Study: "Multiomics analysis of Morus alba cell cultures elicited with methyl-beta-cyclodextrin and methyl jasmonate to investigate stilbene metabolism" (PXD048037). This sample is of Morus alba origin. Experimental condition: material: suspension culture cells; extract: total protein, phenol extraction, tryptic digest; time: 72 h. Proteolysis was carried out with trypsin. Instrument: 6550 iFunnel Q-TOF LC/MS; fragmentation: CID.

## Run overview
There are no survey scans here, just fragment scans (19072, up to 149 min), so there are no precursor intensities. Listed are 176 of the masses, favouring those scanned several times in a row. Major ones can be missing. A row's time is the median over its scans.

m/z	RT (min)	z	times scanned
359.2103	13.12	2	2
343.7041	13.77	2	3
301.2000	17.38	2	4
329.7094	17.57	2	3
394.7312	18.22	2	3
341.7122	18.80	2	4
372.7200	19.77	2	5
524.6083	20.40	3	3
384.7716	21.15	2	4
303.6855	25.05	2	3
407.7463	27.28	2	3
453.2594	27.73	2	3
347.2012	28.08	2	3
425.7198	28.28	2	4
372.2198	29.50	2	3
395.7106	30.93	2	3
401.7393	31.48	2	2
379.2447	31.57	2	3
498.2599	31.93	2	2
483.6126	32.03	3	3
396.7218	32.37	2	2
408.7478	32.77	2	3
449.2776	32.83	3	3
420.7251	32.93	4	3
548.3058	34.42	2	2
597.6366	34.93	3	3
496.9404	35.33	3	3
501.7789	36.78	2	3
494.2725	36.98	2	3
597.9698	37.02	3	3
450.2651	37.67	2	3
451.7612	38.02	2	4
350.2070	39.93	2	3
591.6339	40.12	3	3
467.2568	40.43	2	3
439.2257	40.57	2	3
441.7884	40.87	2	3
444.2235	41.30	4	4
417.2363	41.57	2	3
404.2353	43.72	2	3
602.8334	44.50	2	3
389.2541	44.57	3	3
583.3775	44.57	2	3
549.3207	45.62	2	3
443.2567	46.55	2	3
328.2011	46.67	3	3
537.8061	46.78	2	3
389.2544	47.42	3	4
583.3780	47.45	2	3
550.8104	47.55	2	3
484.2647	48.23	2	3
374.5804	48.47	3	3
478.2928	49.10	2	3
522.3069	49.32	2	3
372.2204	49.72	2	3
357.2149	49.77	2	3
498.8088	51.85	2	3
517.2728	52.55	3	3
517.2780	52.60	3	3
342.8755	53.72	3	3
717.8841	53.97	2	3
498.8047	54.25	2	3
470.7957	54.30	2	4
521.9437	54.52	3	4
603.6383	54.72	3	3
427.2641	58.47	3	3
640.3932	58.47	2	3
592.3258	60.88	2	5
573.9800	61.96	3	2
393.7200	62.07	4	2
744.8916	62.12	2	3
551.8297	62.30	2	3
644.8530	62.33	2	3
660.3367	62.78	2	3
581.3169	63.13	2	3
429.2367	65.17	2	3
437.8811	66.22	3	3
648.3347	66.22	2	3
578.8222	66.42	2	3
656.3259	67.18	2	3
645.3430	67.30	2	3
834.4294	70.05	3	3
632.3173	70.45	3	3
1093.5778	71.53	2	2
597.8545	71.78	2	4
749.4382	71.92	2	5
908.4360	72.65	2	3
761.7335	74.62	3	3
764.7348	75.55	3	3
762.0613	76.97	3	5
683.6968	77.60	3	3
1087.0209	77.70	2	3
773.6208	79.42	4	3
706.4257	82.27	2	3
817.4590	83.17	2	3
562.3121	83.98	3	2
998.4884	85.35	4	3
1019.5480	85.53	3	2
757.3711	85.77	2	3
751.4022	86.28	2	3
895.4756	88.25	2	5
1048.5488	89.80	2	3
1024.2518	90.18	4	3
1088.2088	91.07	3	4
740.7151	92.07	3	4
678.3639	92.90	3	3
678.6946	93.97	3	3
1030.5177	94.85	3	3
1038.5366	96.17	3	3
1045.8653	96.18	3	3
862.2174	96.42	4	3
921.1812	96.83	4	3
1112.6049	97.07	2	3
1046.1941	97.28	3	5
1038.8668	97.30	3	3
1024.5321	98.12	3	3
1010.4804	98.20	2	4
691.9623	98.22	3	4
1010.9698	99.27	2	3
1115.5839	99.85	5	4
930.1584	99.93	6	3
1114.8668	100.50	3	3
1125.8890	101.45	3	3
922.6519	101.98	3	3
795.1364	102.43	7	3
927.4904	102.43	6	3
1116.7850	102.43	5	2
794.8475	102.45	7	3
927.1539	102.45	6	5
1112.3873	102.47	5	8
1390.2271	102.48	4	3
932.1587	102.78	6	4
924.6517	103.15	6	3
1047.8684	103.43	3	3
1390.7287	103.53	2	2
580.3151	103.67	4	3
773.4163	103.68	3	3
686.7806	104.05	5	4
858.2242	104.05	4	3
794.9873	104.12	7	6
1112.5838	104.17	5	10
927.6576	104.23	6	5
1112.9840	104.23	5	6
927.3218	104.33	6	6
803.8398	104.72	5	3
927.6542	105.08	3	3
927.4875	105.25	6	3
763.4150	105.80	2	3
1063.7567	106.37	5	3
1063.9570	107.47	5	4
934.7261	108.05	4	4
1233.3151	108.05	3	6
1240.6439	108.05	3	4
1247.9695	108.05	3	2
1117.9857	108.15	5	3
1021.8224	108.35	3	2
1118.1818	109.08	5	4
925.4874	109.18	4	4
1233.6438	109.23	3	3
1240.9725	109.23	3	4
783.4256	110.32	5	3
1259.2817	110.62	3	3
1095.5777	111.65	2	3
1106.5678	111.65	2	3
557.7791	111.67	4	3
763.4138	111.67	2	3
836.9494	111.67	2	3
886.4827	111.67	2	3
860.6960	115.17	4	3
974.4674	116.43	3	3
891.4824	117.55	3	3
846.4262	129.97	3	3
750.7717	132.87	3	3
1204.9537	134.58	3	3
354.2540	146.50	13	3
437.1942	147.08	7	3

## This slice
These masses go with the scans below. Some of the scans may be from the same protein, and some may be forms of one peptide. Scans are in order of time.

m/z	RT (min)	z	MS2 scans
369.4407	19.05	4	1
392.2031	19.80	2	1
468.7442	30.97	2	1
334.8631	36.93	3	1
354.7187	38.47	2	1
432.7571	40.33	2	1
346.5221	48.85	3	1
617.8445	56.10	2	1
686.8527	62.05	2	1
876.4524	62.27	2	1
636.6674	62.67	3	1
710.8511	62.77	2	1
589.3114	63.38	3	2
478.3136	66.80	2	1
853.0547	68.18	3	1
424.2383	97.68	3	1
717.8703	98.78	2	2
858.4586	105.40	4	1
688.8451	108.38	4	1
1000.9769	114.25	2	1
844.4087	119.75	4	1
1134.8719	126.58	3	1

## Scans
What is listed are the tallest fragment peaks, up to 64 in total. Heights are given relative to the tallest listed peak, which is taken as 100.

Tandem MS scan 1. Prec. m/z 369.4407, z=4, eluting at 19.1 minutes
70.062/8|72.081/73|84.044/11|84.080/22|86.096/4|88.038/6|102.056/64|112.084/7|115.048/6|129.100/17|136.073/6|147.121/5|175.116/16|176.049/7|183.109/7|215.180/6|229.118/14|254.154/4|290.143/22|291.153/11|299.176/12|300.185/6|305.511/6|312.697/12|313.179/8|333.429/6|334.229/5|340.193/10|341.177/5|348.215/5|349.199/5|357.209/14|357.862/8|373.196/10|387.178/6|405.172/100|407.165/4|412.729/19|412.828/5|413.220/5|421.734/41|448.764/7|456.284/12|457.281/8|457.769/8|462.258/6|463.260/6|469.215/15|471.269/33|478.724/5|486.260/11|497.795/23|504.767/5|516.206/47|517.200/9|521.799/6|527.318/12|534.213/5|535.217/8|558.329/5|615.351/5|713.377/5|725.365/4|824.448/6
Fragment ions:
y1 175.116
y2 290.143
y3 405.172
y4 534.213
b4 486.260
b6^2 357.209
b7^2 421.734
b8^2 471.269
y4-18 516.206
b6-18^2 348.215
b7-18 824.448
b7-18^2 412.729
b7-17^2 413.220
b8-18^2 462.258
int(EV) 229.118
int(EVKV) 456.284
imm(V) 72.081
imm(E-18) 84.044
imm(K-17) 84.080
imm(D) 88.038
imm(E) 102.056
Candidate peptides:
1) KEEVKVEVEDDR (very high)
From: SHSP domain-containing protein (L484_006026, W9QE87, Morus notabilis)

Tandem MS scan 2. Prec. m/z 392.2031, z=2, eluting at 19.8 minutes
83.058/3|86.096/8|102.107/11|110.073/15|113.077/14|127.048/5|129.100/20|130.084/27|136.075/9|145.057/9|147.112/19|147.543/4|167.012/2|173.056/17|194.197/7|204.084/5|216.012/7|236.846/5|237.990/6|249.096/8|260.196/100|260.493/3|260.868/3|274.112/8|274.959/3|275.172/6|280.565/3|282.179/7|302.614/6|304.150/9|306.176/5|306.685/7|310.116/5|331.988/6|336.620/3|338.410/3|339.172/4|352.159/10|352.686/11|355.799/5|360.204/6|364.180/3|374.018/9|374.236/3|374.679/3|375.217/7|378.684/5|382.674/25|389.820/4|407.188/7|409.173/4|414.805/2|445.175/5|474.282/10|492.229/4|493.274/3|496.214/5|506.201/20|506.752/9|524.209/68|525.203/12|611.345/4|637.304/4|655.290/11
Fragment ions:
y1 147.112
y2 260.196
y3 375.217
y5 611.345
y5^2 306.176
b2 173.056
b3 310.116
b5 524.209
b6 637.304
y1-17 130.084
b5-18 506.201
a5 496.214
int(DHV) 352.159
imm(L/I) 86.096
imm(H) 110.073
Candidate peptides:
1) GDHVDIK (high)
From: 60S ribosomal protein L21-2 (L484_007317, W9RQ16, Morus notabilis)

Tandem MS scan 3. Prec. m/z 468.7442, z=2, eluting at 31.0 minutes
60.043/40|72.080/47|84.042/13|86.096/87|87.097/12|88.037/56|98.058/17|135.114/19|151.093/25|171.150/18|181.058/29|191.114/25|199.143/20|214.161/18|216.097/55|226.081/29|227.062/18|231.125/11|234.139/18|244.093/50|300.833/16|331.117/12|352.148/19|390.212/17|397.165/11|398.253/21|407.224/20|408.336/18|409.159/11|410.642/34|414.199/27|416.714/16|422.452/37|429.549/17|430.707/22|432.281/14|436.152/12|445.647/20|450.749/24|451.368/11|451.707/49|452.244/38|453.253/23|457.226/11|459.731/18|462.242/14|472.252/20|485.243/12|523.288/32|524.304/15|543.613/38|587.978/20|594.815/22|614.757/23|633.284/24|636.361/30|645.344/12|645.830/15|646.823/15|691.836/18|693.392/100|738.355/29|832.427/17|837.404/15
Fragment ions:
y4 452.244
y5 523.288
y6 636.361
y7 693.392
b2 244.093
b4 414.199
b5 485.243
b2-18 226.081
b2-17 227.062
b4-17 397.165
a2 216.097
prec-18^2 459.731
imm(S) 60.043
imm(L/I) 86.096
Candidate peptides:
1) NEGLAFASK (high)
From: monodehydroascorbate reductase (NADH) (L484_013778, W9QI51, Morus notabilis)

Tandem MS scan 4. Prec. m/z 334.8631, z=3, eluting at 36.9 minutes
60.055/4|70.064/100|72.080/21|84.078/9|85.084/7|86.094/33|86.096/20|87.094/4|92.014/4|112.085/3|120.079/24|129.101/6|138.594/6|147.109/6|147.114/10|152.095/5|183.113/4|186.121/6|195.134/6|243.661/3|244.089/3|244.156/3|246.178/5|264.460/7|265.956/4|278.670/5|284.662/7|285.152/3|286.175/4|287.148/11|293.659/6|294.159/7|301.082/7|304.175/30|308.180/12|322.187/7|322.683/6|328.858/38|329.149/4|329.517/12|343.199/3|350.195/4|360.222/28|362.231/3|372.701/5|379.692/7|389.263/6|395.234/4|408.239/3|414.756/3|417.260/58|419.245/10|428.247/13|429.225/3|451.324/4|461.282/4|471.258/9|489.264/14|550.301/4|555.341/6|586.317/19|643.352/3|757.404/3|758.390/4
Fragment ions:
y1 147.114
y2 246.178
y3 360.222
y4 489.264
y5 586.317
y5^2 293.659
y7^2 428.247
b2 304.175
b3 417.260
b5 643.352
b5^2 322.187
b6 757.404
y1-18 129.101
y3-17 343.199
y4-18 471.258
y5-18^2 284.662
y5-17^2 285.152
y7-18^2 419.245
b2-17 287.148
a3 389.263
prec-18^3 328.858
int(EN) 244.089
imm(P) 70.064
imm(V) 72.080
imm(L/I) 86.096
imm(F) 120.079
Candidate peptides:
1) FRLPENVK (very high)
From: SHSP domain-containing protein (L484_006026, W9QE87, Morus notabilis)

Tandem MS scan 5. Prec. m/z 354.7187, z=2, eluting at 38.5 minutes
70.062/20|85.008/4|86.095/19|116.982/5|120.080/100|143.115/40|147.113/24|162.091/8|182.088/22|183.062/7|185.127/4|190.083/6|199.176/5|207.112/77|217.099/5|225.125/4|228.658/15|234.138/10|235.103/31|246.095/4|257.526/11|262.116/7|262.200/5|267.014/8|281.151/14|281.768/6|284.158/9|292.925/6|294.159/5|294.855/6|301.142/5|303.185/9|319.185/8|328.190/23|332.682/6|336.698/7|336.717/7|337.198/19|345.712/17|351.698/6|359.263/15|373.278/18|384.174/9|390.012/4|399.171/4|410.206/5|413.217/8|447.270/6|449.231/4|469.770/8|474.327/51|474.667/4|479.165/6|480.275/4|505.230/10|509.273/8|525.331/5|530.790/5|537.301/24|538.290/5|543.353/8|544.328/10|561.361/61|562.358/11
Fragment ions: none
Candidate peptides: no confident match

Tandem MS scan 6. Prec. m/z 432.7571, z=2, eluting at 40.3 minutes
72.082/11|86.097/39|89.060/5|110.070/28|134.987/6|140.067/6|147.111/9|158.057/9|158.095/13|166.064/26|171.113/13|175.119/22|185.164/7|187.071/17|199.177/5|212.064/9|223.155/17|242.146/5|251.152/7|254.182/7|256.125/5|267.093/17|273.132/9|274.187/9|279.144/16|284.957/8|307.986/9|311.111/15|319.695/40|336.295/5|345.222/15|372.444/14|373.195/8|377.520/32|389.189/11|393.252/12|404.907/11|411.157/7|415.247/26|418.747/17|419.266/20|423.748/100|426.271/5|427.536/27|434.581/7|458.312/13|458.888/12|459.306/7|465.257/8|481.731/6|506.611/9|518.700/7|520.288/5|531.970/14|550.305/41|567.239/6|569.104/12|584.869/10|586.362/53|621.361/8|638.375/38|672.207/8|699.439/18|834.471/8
Fragment ions:
y1 175.119
y2 274.187
y3 345.222
y4 458.312
y5 586.362
y6 699.439
b1 166.064
b2 279.144
b4 520.288
y1-17 158.095
b3-18 389.189
a2 251.152
prec-18^2 423.748
int(IQLA) 426.271
imm(V) 72.082
imm(L/I) 86.097
imm(H) 110.070
Candidate peptides:
1) [Formyl]-HIQLAVR (high)
From: Histone H2A (L484_020428, W9SLS4, Morus notabilis)

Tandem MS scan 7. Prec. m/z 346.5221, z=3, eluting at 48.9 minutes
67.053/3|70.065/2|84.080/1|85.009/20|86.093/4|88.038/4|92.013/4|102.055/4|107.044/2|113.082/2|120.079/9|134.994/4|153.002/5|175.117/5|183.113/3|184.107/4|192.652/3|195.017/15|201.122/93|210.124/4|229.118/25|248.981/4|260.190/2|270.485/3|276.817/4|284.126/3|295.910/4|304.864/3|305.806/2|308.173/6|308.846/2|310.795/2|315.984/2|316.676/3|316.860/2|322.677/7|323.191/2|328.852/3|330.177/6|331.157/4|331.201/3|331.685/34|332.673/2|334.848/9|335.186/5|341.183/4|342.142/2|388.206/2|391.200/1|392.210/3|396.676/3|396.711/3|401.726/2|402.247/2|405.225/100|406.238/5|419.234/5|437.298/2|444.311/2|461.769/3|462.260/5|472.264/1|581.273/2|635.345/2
Fragment ions:
y1 175.117
y3 419.234
y3^2 210.124
y5^2 331.685
y6^2 405.225
y6^3 270.485
y7^2 461.769
b2 229.118
y6-17^2 396.711
a1 88.038
a2 201.122
imm(P) 70.065
imm(F) 120.079
Candidate peptides:
1) DLFSRPFR (high)
From: 60S ribosomal protein L21-2 (L484_007317, W9RQ16, Morus notabilis)

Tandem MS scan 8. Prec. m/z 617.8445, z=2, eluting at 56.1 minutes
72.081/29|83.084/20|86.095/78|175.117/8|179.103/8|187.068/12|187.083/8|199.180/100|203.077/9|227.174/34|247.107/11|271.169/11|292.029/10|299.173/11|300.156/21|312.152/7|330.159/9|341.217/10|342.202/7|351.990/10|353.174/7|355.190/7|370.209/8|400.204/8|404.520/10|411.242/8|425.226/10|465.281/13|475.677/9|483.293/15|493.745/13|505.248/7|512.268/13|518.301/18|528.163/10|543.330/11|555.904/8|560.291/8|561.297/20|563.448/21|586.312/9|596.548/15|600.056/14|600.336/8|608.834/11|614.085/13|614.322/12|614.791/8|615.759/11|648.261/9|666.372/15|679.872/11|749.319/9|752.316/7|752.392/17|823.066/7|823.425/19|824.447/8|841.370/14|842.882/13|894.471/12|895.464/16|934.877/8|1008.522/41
Fragment ions:
y1 175.117
y4 518.301
y6 752.392
y7 823.425
y8 894.471
y9 1008.522
y10^2 561.297
b2 227.174
b3 341.217
b5 483.293
b5-18 465.281
a2 199.180
prec-18^2 608.834
int(INA) 299.173
int(INAA) 370.209
imm(L/I) 86.095
Candidate peptides:
1) IINAASFTIER (very high)
From: DNA-directed RNA polymerase RBP11-like dimerisation domain-containing protein (L484_004214, W9RE93, Morus notabilis)

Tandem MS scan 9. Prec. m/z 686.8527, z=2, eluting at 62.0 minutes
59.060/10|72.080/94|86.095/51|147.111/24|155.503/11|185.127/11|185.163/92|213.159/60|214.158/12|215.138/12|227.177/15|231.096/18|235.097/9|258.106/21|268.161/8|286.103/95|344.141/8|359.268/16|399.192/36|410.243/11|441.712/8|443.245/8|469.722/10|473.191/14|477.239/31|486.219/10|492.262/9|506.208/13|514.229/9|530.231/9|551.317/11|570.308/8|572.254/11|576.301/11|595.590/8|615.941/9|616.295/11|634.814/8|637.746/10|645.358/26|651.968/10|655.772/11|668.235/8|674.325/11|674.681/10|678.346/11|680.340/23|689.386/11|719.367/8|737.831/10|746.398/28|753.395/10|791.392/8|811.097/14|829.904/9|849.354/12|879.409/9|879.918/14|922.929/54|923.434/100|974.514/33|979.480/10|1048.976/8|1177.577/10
Fragment ions:
y1 147.111
y3 359.268
y7 645.358
y8 746.398
y10 974.514
b3 286.103
b4 399.192
a3 258.106
prec-17^2 678.346
imm(V) 72.080
imm(L/I) 86.095
Candidate peptides:
1) [Acetyl]-GDAIDLTGDGGVIK (high)
From: peptidylprolyl isomerase (L484_025337, W9RQL9, Morus notabilis)

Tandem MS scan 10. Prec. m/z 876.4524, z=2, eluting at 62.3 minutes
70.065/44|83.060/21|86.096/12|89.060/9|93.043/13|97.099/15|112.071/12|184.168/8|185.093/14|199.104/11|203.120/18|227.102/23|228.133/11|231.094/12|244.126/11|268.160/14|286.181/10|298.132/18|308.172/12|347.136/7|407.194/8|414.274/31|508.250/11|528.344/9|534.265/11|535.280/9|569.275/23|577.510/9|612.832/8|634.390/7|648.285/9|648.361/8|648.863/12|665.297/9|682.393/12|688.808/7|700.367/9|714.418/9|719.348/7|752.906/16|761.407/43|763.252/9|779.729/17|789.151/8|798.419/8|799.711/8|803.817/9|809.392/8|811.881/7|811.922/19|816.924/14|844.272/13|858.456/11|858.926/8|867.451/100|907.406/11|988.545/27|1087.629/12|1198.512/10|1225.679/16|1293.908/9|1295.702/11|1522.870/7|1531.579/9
Fragment ions:
y4 414.274
y9 988.545
y10 1087.629
y11^2 612.832
y12 1295.702
y12^2 648.361
y14^2 761.407
y15^2 811.922
b2 231.094
b6 665.297
y14-17^2 752.906
prec-18^2 867.451
int(AHV) 308.172
int(PEAHV) 534.265
imm(P) 70.065
imm(L/I) 86.096
y12^2 iso1 648.863
Candidate peptides:
1) ETPEAHVFQADLPGLK (high)
From: SHSP domain-containing protein (L484_006026, W9QE87, Morus notabilis)

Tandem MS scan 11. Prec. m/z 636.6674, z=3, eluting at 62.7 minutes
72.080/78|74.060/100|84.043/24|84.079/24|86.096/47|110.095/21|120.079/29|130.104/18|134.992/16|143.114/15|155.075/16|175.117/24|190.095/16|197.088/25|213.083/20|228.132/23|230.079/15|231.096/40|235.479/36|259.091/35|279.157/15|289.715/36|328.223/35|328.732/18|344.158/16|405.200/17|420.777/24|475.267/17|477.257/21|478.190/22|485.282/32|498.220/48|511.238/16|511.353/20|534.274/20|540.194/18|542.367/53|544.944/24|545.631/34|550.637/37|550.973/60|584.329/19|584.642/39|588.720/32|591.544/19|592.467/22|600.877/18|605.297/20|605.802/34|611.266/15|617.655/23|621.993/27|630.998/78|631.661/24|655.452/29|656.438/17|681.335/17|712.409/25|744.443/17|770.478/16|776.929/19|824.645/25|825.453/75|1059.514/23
Fragment ions:
y1^2 74.060
y5 542.367
y6 655.452
y7 770.478
y13^2 712.409
y14^2 776.929
y15^2 825.453
y15^3 550.637
b2 259.091
a2 231.096
prec-17^3 630.998
int(PEAHVF) 681.335
imm(V) 72.080
imm(K-17) 84.079
imm(L/I) 86.096
imm(F) 120.079
y15^3 iso1 550.973
Candidate peptides:
1) [Formyl]-ETPEAHVFQADLPGLKK (moderate)
2) ET[Formyl]PEAHVFQADLPGLKK (very low)
Too few site-determining ions to place the modification firmly.
From: SHSP domain-containing protein (L484_006026, W9QE87, Morus notabilis)

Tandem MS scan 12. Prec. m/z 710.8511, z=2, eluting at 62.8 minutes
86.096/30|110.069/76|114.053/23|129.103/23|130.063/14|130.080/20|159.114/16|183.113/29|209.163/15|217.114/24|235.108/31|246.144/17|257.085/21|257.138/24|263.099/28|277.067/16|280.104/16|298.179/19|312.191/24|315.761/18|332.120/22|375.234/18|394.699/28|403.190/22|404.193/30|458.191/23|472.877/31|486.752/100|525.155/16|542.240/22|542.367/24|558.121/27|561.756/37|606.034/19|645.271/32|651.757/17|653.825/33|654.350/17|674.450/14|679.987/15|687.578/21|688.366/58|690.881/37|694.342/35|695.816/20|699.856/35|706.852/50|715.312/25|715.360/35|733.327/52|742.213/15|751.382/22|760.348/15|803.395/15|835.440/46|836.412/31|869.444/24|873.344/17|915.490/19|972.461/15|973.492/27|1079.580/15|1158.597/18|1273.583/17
Fragment ions:
y3 375.234
y6 688.366
y7 835.440
y8^2 486.752
y10 1158.597
b2 263.099
b6 733.327
b3-18 332.120
b6-18 715.312
a2 235.108
imm(L/I) 86.096
imm(H) 110.069
Candidate peptides:
1) DFSVHFPSELSR (high)
From: SHSP domain-containing protein (L484_006026, W9QE87, Morus notabilis)

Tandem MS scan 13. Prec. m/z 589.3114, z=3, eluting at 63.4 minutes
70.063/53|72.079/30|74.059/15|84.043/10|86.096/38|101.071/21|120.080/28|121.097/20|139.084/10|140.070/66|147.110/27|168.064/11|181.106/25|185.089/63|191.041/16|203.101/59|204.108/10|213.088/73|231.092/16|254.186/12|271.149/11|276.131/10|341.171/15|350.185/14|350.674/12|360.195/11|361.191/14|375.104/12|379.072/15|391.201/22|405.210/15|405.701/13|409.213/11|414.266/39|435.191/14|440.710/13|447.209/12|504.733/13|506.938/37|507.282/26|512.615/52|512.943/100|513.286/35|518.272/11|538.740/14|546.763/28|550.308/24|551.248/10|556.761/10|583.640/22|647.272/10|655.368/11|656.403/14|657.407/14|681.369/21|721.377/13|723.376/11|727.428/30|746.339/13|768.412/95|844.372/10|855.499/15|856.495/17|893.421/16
Fragment ions: none
Candidate peptides: unassigned

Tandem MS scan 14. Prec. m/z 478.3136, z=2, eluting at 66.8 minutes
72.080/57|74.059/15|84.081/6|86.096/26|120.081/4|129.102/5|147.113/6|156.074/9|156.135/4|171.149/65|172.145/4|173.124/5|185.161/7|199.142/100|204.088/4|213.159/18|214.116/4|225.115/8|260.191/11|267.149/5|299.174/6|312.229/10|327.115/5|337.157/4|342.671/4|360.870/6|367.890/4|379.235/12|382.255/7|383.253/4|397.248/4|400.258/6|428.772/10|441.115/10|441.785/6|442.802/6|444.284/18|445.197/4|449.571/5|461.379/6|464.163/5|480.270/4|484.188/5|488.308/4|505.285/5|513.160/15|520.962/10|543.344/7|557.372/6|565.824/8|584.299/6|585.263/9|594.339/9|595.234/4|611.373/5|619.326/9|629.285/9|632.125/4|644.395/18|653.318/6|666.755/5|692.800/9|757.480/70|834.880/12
Fragment ions:
y1 147.113
y4 444.284
y5 557.372
y6 644.395
y7 757.480
y8^2 428.772
b2 199.142
b3 312.229
y1-18 129.102
a2 171.149
int(VL) 213.159
imm(V) 72.080
imm(K-17) 84.081
imm(L/I) 86.096
Candidate peptides:
1) VVLSLPSLK (very high)
From: Cell wall hydroxyproline-rich glycoprotein (L484_024423, W9S7U2, Morus notabilis)

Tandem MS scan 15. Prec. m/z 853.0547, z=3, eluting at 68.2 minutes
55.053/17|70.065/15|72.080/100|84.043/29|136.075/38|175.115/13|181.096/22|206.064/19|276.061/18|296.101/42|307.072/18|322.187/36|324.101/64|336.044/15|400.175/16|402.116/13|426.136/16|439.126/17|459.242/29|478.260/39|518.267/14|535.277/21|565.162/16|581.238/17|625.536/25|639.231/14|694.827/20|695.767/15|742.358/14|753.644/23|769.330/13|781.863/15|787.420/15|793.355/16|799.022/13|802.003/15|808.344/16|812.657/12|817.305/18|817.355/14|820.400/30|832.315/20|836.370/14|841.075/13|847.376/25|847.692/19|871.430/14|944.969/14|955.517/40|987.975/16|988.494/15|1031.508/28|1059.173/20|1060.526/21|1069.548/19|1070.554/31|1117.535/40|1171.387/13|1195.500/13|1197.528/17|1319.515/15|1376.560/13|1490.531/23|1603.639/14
Fragment ions:
y2 322.187
y3 459.242
y6 787.420
y8 955.517
y8^2 478.260
y9 1069.548
y9^2 535.277
y15^2 820.400
y18^2 987.975
y19^2 1031.508
y21^2 1117.535
y22^2 1197.528
b2 324.101
b3 439.126
b5-18 565.162
a2 296.101
prec-17^3 847.376
int(C[Carbamidomethyl]D) 276.061
imm(P) 70.065
imm(V) 72.080
imm(E-18) 84.043
imm(Y) 136.075
Candidate peptides:
1) YC[Carbamidomethyl]DGSSFTGDVEAVNPATNLHFR (very high)
From: Pectin acetylesterase (L484_021346, W9SIN9, Morus notabilis)

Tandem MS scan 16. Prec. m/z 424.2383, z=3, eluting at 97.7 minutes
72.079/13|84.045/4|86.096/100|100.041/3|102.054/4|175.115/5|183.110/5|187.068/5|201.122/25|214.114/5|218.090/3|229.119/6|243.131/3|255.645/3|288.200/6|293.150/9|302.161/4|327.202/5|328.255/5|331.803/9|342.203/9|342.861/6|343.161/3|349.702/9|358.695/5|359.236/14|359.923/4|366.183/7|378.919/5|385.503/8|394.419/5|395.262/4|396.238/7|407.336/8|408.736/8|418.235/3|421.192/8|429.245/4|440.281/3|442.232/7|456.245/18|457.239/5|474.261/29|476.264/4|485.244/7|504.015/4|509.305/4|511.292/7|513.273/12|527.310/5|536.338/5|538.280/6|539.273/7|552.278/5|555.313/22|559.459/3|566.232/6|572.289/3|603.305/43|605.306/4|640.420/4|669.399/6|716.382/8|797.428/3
Fragment ions:
y1 175.115
y2 288.200
y3 359.236
y4 474.261
y5 603.305
y5^2 302.161
y6 716.382
y6^2 358.695
b2 229.119
b3 342.203
b4 456.245
b5 555.313
b7 797.428
y4-17 457.239
y5-18^2 293.150
y6-18^2 349.702
y9-17^2 513.273
b5-17 538.280
a2 201.122
a5 527.310
prec-18^3 418.235
int(DA) 187.068
int(LE) 243.131
int(INV) 327.202
int(LINV) 440.281
imm(V) 72.079
imm(E-18) 84.045
imm(L/I) 86.096
imm(E) 102.054
Candidate peptides:
1) DLINVLEDAIR (very high)
From: RuBisCO large subunit-binding protein subunit beta (L484_002945, W9QWD3, Morus notabilis)

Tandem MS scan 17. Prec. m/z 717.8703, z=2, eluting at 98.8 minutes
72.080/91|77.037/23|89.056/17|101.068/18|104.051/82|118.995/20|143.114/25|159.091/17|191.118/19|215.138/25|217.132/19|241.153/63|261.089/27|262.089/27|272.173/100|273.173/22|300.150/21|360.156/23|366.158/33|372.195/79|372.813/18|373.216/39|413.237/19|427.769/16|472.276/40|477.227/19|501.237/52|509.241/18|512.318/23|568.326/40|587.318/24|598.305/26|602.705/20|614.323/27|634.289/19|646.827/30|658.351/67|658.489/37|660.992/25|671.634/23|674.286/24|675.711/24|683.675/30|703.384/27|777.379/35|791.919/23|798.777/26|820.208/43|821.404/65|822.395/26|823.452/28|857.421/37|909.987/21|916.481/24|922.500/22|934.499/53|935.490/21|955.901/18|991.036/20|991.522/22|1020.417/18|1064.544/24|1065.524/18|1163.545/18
Fragment ions: none
Candidate peptides: not identified

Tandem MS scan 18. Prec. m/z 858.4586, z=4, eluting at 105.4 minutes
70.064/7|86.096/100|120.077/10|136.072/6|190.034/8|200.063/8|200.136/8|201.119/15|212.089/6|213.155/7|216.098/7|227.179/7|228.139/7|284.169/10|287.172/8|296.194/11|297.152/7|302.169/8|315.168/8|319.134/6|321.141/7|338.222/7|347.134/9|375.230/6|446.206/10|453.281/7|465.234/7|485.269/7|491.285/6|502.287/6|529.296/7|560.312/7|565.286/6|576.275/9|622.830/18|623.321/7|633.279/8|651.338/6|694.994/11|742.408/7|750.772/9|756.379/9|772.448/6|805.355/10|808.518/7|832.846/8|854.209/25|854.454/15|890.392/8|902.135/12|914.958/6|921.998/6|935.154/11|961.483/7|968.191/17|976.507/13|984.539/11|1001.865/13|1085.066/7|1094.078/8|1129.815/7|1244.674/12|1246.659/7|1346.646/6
Fragment ions: none
Candidate peptides: not identified

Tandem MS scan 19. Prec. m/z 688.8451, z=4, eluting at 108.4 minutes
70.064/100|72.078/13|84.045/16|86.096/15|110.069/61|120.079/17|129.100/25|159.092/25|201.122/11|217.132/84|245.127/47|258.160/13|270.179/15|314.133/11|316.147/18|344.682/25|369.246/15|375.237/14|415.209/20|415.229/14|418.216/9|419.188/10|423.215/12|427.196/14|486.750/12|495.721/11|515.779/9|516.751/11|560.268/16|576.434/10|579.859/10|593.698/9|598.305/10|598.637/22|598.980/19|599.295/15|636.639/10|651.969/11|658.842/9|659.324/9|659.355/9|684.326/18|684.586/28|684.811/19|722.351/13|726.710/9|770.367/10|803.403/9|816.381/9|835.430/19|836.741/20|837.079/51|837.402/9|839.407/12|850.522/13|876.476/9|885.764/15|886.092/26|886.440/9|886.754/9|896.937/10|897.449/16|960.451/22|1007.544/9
Relative to scan 12, this peptide measures about 1331.66 Da heavier. Shared peaks include that scan's y3, y7 and y8^2.
Fragment ions:
y3 375.237
y6^2 344.682
y7 835.430
y7^2 418.216
y8^2 486.750
y15^3 598.305
y16^3 636.639
y21^3 836.741
y22^3 885.764
b2 245.127
b5 560.268
b8 960.451
y14-18^2 839.407
a2 217.132
prec-18^4 684.326
prec-17^4 684.586
int(SL) 201.122
int(PSE) 314.133
int(SLD) 316.147
int(PFKDFS) 722.351
imm(P) 70.064
imm(V) 72.078
imm(E-18) 84.045
imm(L/I) 86.096
imm(H) 110.069
imm(F) 120.079
imm(W) 159.092
y21^3 iso1 837.079
y22^3 iso1 886.092
Candidate peptides:
1) PFSLDVWDPFKDFSVHFPSELSR (moderate)
From: SHSP domain-containing protein (L484_006026, W9QE87, Morus notabilis), if the peptide is right

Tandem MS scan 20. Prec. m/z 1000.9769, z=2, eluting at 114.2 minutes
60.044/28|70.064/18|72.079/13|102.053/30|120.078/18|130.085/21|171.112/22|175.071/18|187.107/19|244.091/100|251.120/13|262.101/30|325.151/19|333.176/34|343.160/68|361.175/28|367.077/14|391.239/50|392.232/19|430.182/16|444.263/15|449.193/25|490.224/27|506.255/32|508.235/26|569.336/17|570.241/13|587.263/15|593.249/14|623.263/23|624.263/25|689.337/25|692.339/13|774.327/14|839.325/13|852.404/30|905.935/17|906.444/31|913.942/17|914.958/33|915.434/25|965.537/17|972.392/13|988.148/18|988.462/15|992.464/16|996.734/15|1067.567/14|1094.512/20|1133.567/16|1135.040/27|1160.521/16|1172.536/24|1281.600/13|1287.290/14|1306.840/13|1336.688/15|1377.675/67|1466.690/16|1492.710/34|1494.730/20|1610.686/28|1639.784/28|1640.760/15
Fragment ions:
y3 391.239
y4 506.255
y5 692.339
y7 906.444
y10 1281.600
y13 1640.760
y15^2 913.942
b2 175.071
b3 262.101
b4 361.175
b5 508.235
b6 623.263
b14 1610.686
y1-17 130.085
b3-18 244.091
b4-18 343.160
b5-18 490.224
a1 60.044
a4 333.176
prec-17^2 992.464
int(SV) 187.107
imm(P) 70.064
imm(V) 72.079
imm(F) 120.078
Candidate peptides:
1) SSSVFDPFS[Formyl]LDVWDPFK (high)
From: SHSP domain-containing protein (L484_006026, W9QE87, Morus notabilis)

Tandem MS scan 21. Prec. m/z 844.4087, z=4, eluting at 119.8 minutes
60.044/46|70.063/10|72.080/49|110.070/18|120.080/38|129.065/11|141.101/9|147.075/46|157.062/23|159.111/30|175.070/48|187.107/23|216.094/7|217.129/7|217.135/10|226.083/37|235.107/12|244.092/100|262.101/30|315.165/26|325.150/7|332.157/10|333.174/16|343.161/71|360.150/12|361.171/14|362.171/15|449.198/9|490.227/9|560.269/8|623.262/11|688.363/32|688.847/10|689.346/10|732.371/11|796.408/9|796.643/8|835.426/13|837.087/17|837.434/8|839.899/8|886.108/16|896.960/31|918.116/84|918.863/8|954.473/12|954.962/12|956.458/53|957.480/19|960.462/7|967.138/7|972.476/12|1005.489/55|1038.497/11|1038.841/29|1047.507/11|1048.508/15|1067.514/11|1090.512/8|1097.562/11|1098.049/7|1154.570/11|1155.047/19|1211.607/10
Relative to scan 20, the neutral mass is about 1373.67 Da heavier. Shared peaks include that scan's b2, b3, b4 and b6.
Fragment ions:
y6 688.363
y7 835.426
y8 972.476
y15^2 896.960
y16^2 954.473
y17^2 1047.507
y19^2 1154.570
y23^3 918.116
y24^3 956.458
y25^3 1005.489
b2 175.070
b3 262.101
b4 361.171
b6 623.262
b10 1067.514
b27^3 1038.497
b2-18 157.062
b3-18 244.092
b4-18 343.161
b5-18 490.227
a1 60.044
a2 147.075
a4 333.174
prec-18^4 839.899
int(SV-28) 159.111
int(SV) 187.107
int(FS) 235.107
int(VFD) 362.171
int(PFSLD) 560.269
imm(P) 70.063
imm(V) 72.080
imm(H) 110.070
imm(F) 120.080
Candidate peptides:
1) SSSVFDPFSLDVWDPFKDFSVHFPSELSR (high)
From: SHSP domain-containing protein (L484_006026, W9QE87, Morus notabilis)

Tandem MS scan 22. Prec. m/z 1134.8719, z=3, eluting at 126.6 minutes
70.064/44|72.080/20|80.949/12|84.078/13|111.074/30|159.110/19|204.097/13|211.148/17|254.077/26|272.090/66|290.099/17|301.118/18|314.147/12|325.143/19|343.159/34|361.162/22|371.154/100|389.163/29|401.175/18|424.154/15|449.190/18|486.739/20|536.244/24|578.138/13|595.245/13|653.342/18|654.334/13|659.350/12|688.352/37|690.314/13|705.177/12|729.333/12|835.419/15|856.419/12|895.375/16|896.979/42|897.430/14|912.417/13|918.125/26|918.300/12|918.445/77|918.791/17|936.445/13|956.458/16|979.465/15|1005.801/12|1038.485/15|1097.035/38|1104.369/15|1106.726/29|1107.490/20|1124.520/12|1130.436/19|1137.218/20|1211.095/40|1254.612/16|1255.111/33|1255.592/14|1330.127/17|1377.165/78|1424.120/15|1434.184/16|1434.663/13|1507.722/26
Fragment ions:
y6 688.352
y7 835.419
y8^2 486.739
y11^2 653.342
y18^2 1097.035
y20^2 1211.095
y21^2 1254.612
y24^2 1434.184
y25^2 1507.722
b3 290.099
b4 389.163
b5 536.244
b8 895.375
y17-18^2 1038.485
b3-18 272.090
b4-18 371.154
imm(P) 70.064
imm(V) 72.080
y21^2 iso1 1255.111
Candidate peptides:
1) [Formyl]-SSSVFDPFSLDVWDPFKDFSVHFPSELSR (very low)
From: SHSP domain-containing protein (L484_006026, W9QE87, Morus notabilis), if the peptide is right

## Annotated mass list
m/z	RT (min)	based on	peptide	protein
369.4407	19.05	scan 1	KEEVKVEVEDDR	SHSP domain-containing protein (W9QE87)
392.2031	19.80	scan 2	GDHVDIK	60S ribosomal protein L21-2 (W9RQ16)
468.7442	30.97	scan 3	NEGLAFASK	monodehydroascorbate reductase (NADH) (W9QI51)
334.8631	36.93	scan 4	FRLPENVK	SHSP domain-containing protein (W9QE87)
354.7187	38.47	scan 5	unknown	-
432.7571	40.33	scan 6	[Formyl]-HIQLAVR	Histone H2A (W9SLS4)
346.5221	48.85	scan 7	DLFSRPFR	60S ribosomal protein L21-2 (W9RQ16)
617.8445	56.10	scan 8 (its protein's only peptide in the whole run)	IINAASFTIER	DNA-directed RNA polymerase RBP11-like dimerisation domain-containing protein (W9RE93) (rests on one peptide)
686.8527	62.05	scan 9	[Acetyl]-GDAIDLTGDGGVIK	peptidylprolyl isomerase (W9RQL9)
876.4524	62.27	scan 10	ETPEAHVFQADLPGLK	SHSP domain-containing protein (W9QE87)
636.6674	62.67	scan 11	[Formyl]-ETPEAHVFQADLPGLKK (site uncertain)	SHSP domain-containing protein (W9QE87)
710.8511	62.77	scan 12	DFSVHFPSELSR	SHSP domain-containing protein (W9QE87)
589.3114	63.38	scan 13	unknown	-
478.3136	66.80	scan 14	VVLSLPSLK	Cell wall hydroxyproline-rich glycoprotein (W9S7U2)
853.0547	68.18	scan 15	YC[Carbamidomethyl]DGSSFTGDVEAVNPATNLHFR	Pectin acetylesterase (W9SIN9)
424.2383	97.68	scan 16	DLINVLEDAIR	RuBisCO large subunit-binding protein subunit beta (W9QWD3)
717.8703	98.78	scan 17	unknown	-
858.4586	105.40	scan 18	unknown	-
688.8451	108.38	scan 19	PFSLDVWDPFKDFSVHFPSELSR (uncertain)	SHSP domain-containing protein (W9QE87), if the peptide is right
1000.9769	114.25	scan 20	SSSVFDPFS[Formyl]LDVWDPFK	SHSP domain-containing protein (W9QE87)
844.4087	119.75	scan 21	SSSVFDPFSLDVWDPFKDFSVHFPSELSR	SHSP domain-containing protein (W9QE87)
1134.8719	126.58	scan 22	[Formyl]-SSSVFDPFSLDVWDPFKDFSVHFPSELSR (only a guess)	SHSP domain-containing protein (W9QE87), if the peptide is right

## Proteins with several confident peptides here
- Scans 1, 4, 10, 11, 12, 20 and 21: 7 peptides of SHSP domain-containing protein (L484_006026, W9QE87, Morus notabilis). These scans cover residues 13-41, 55-82 and 115-122 of its 156 residues. Scans 19 and 22 may belong here too.
- Scans 2 and 7: 2 peptides of 60S ribosomal protein L21-2 (L484_007317, W9RQ16, Morus notabilis). These scans cover residues 13-20 and 37-43 of its 164 residues.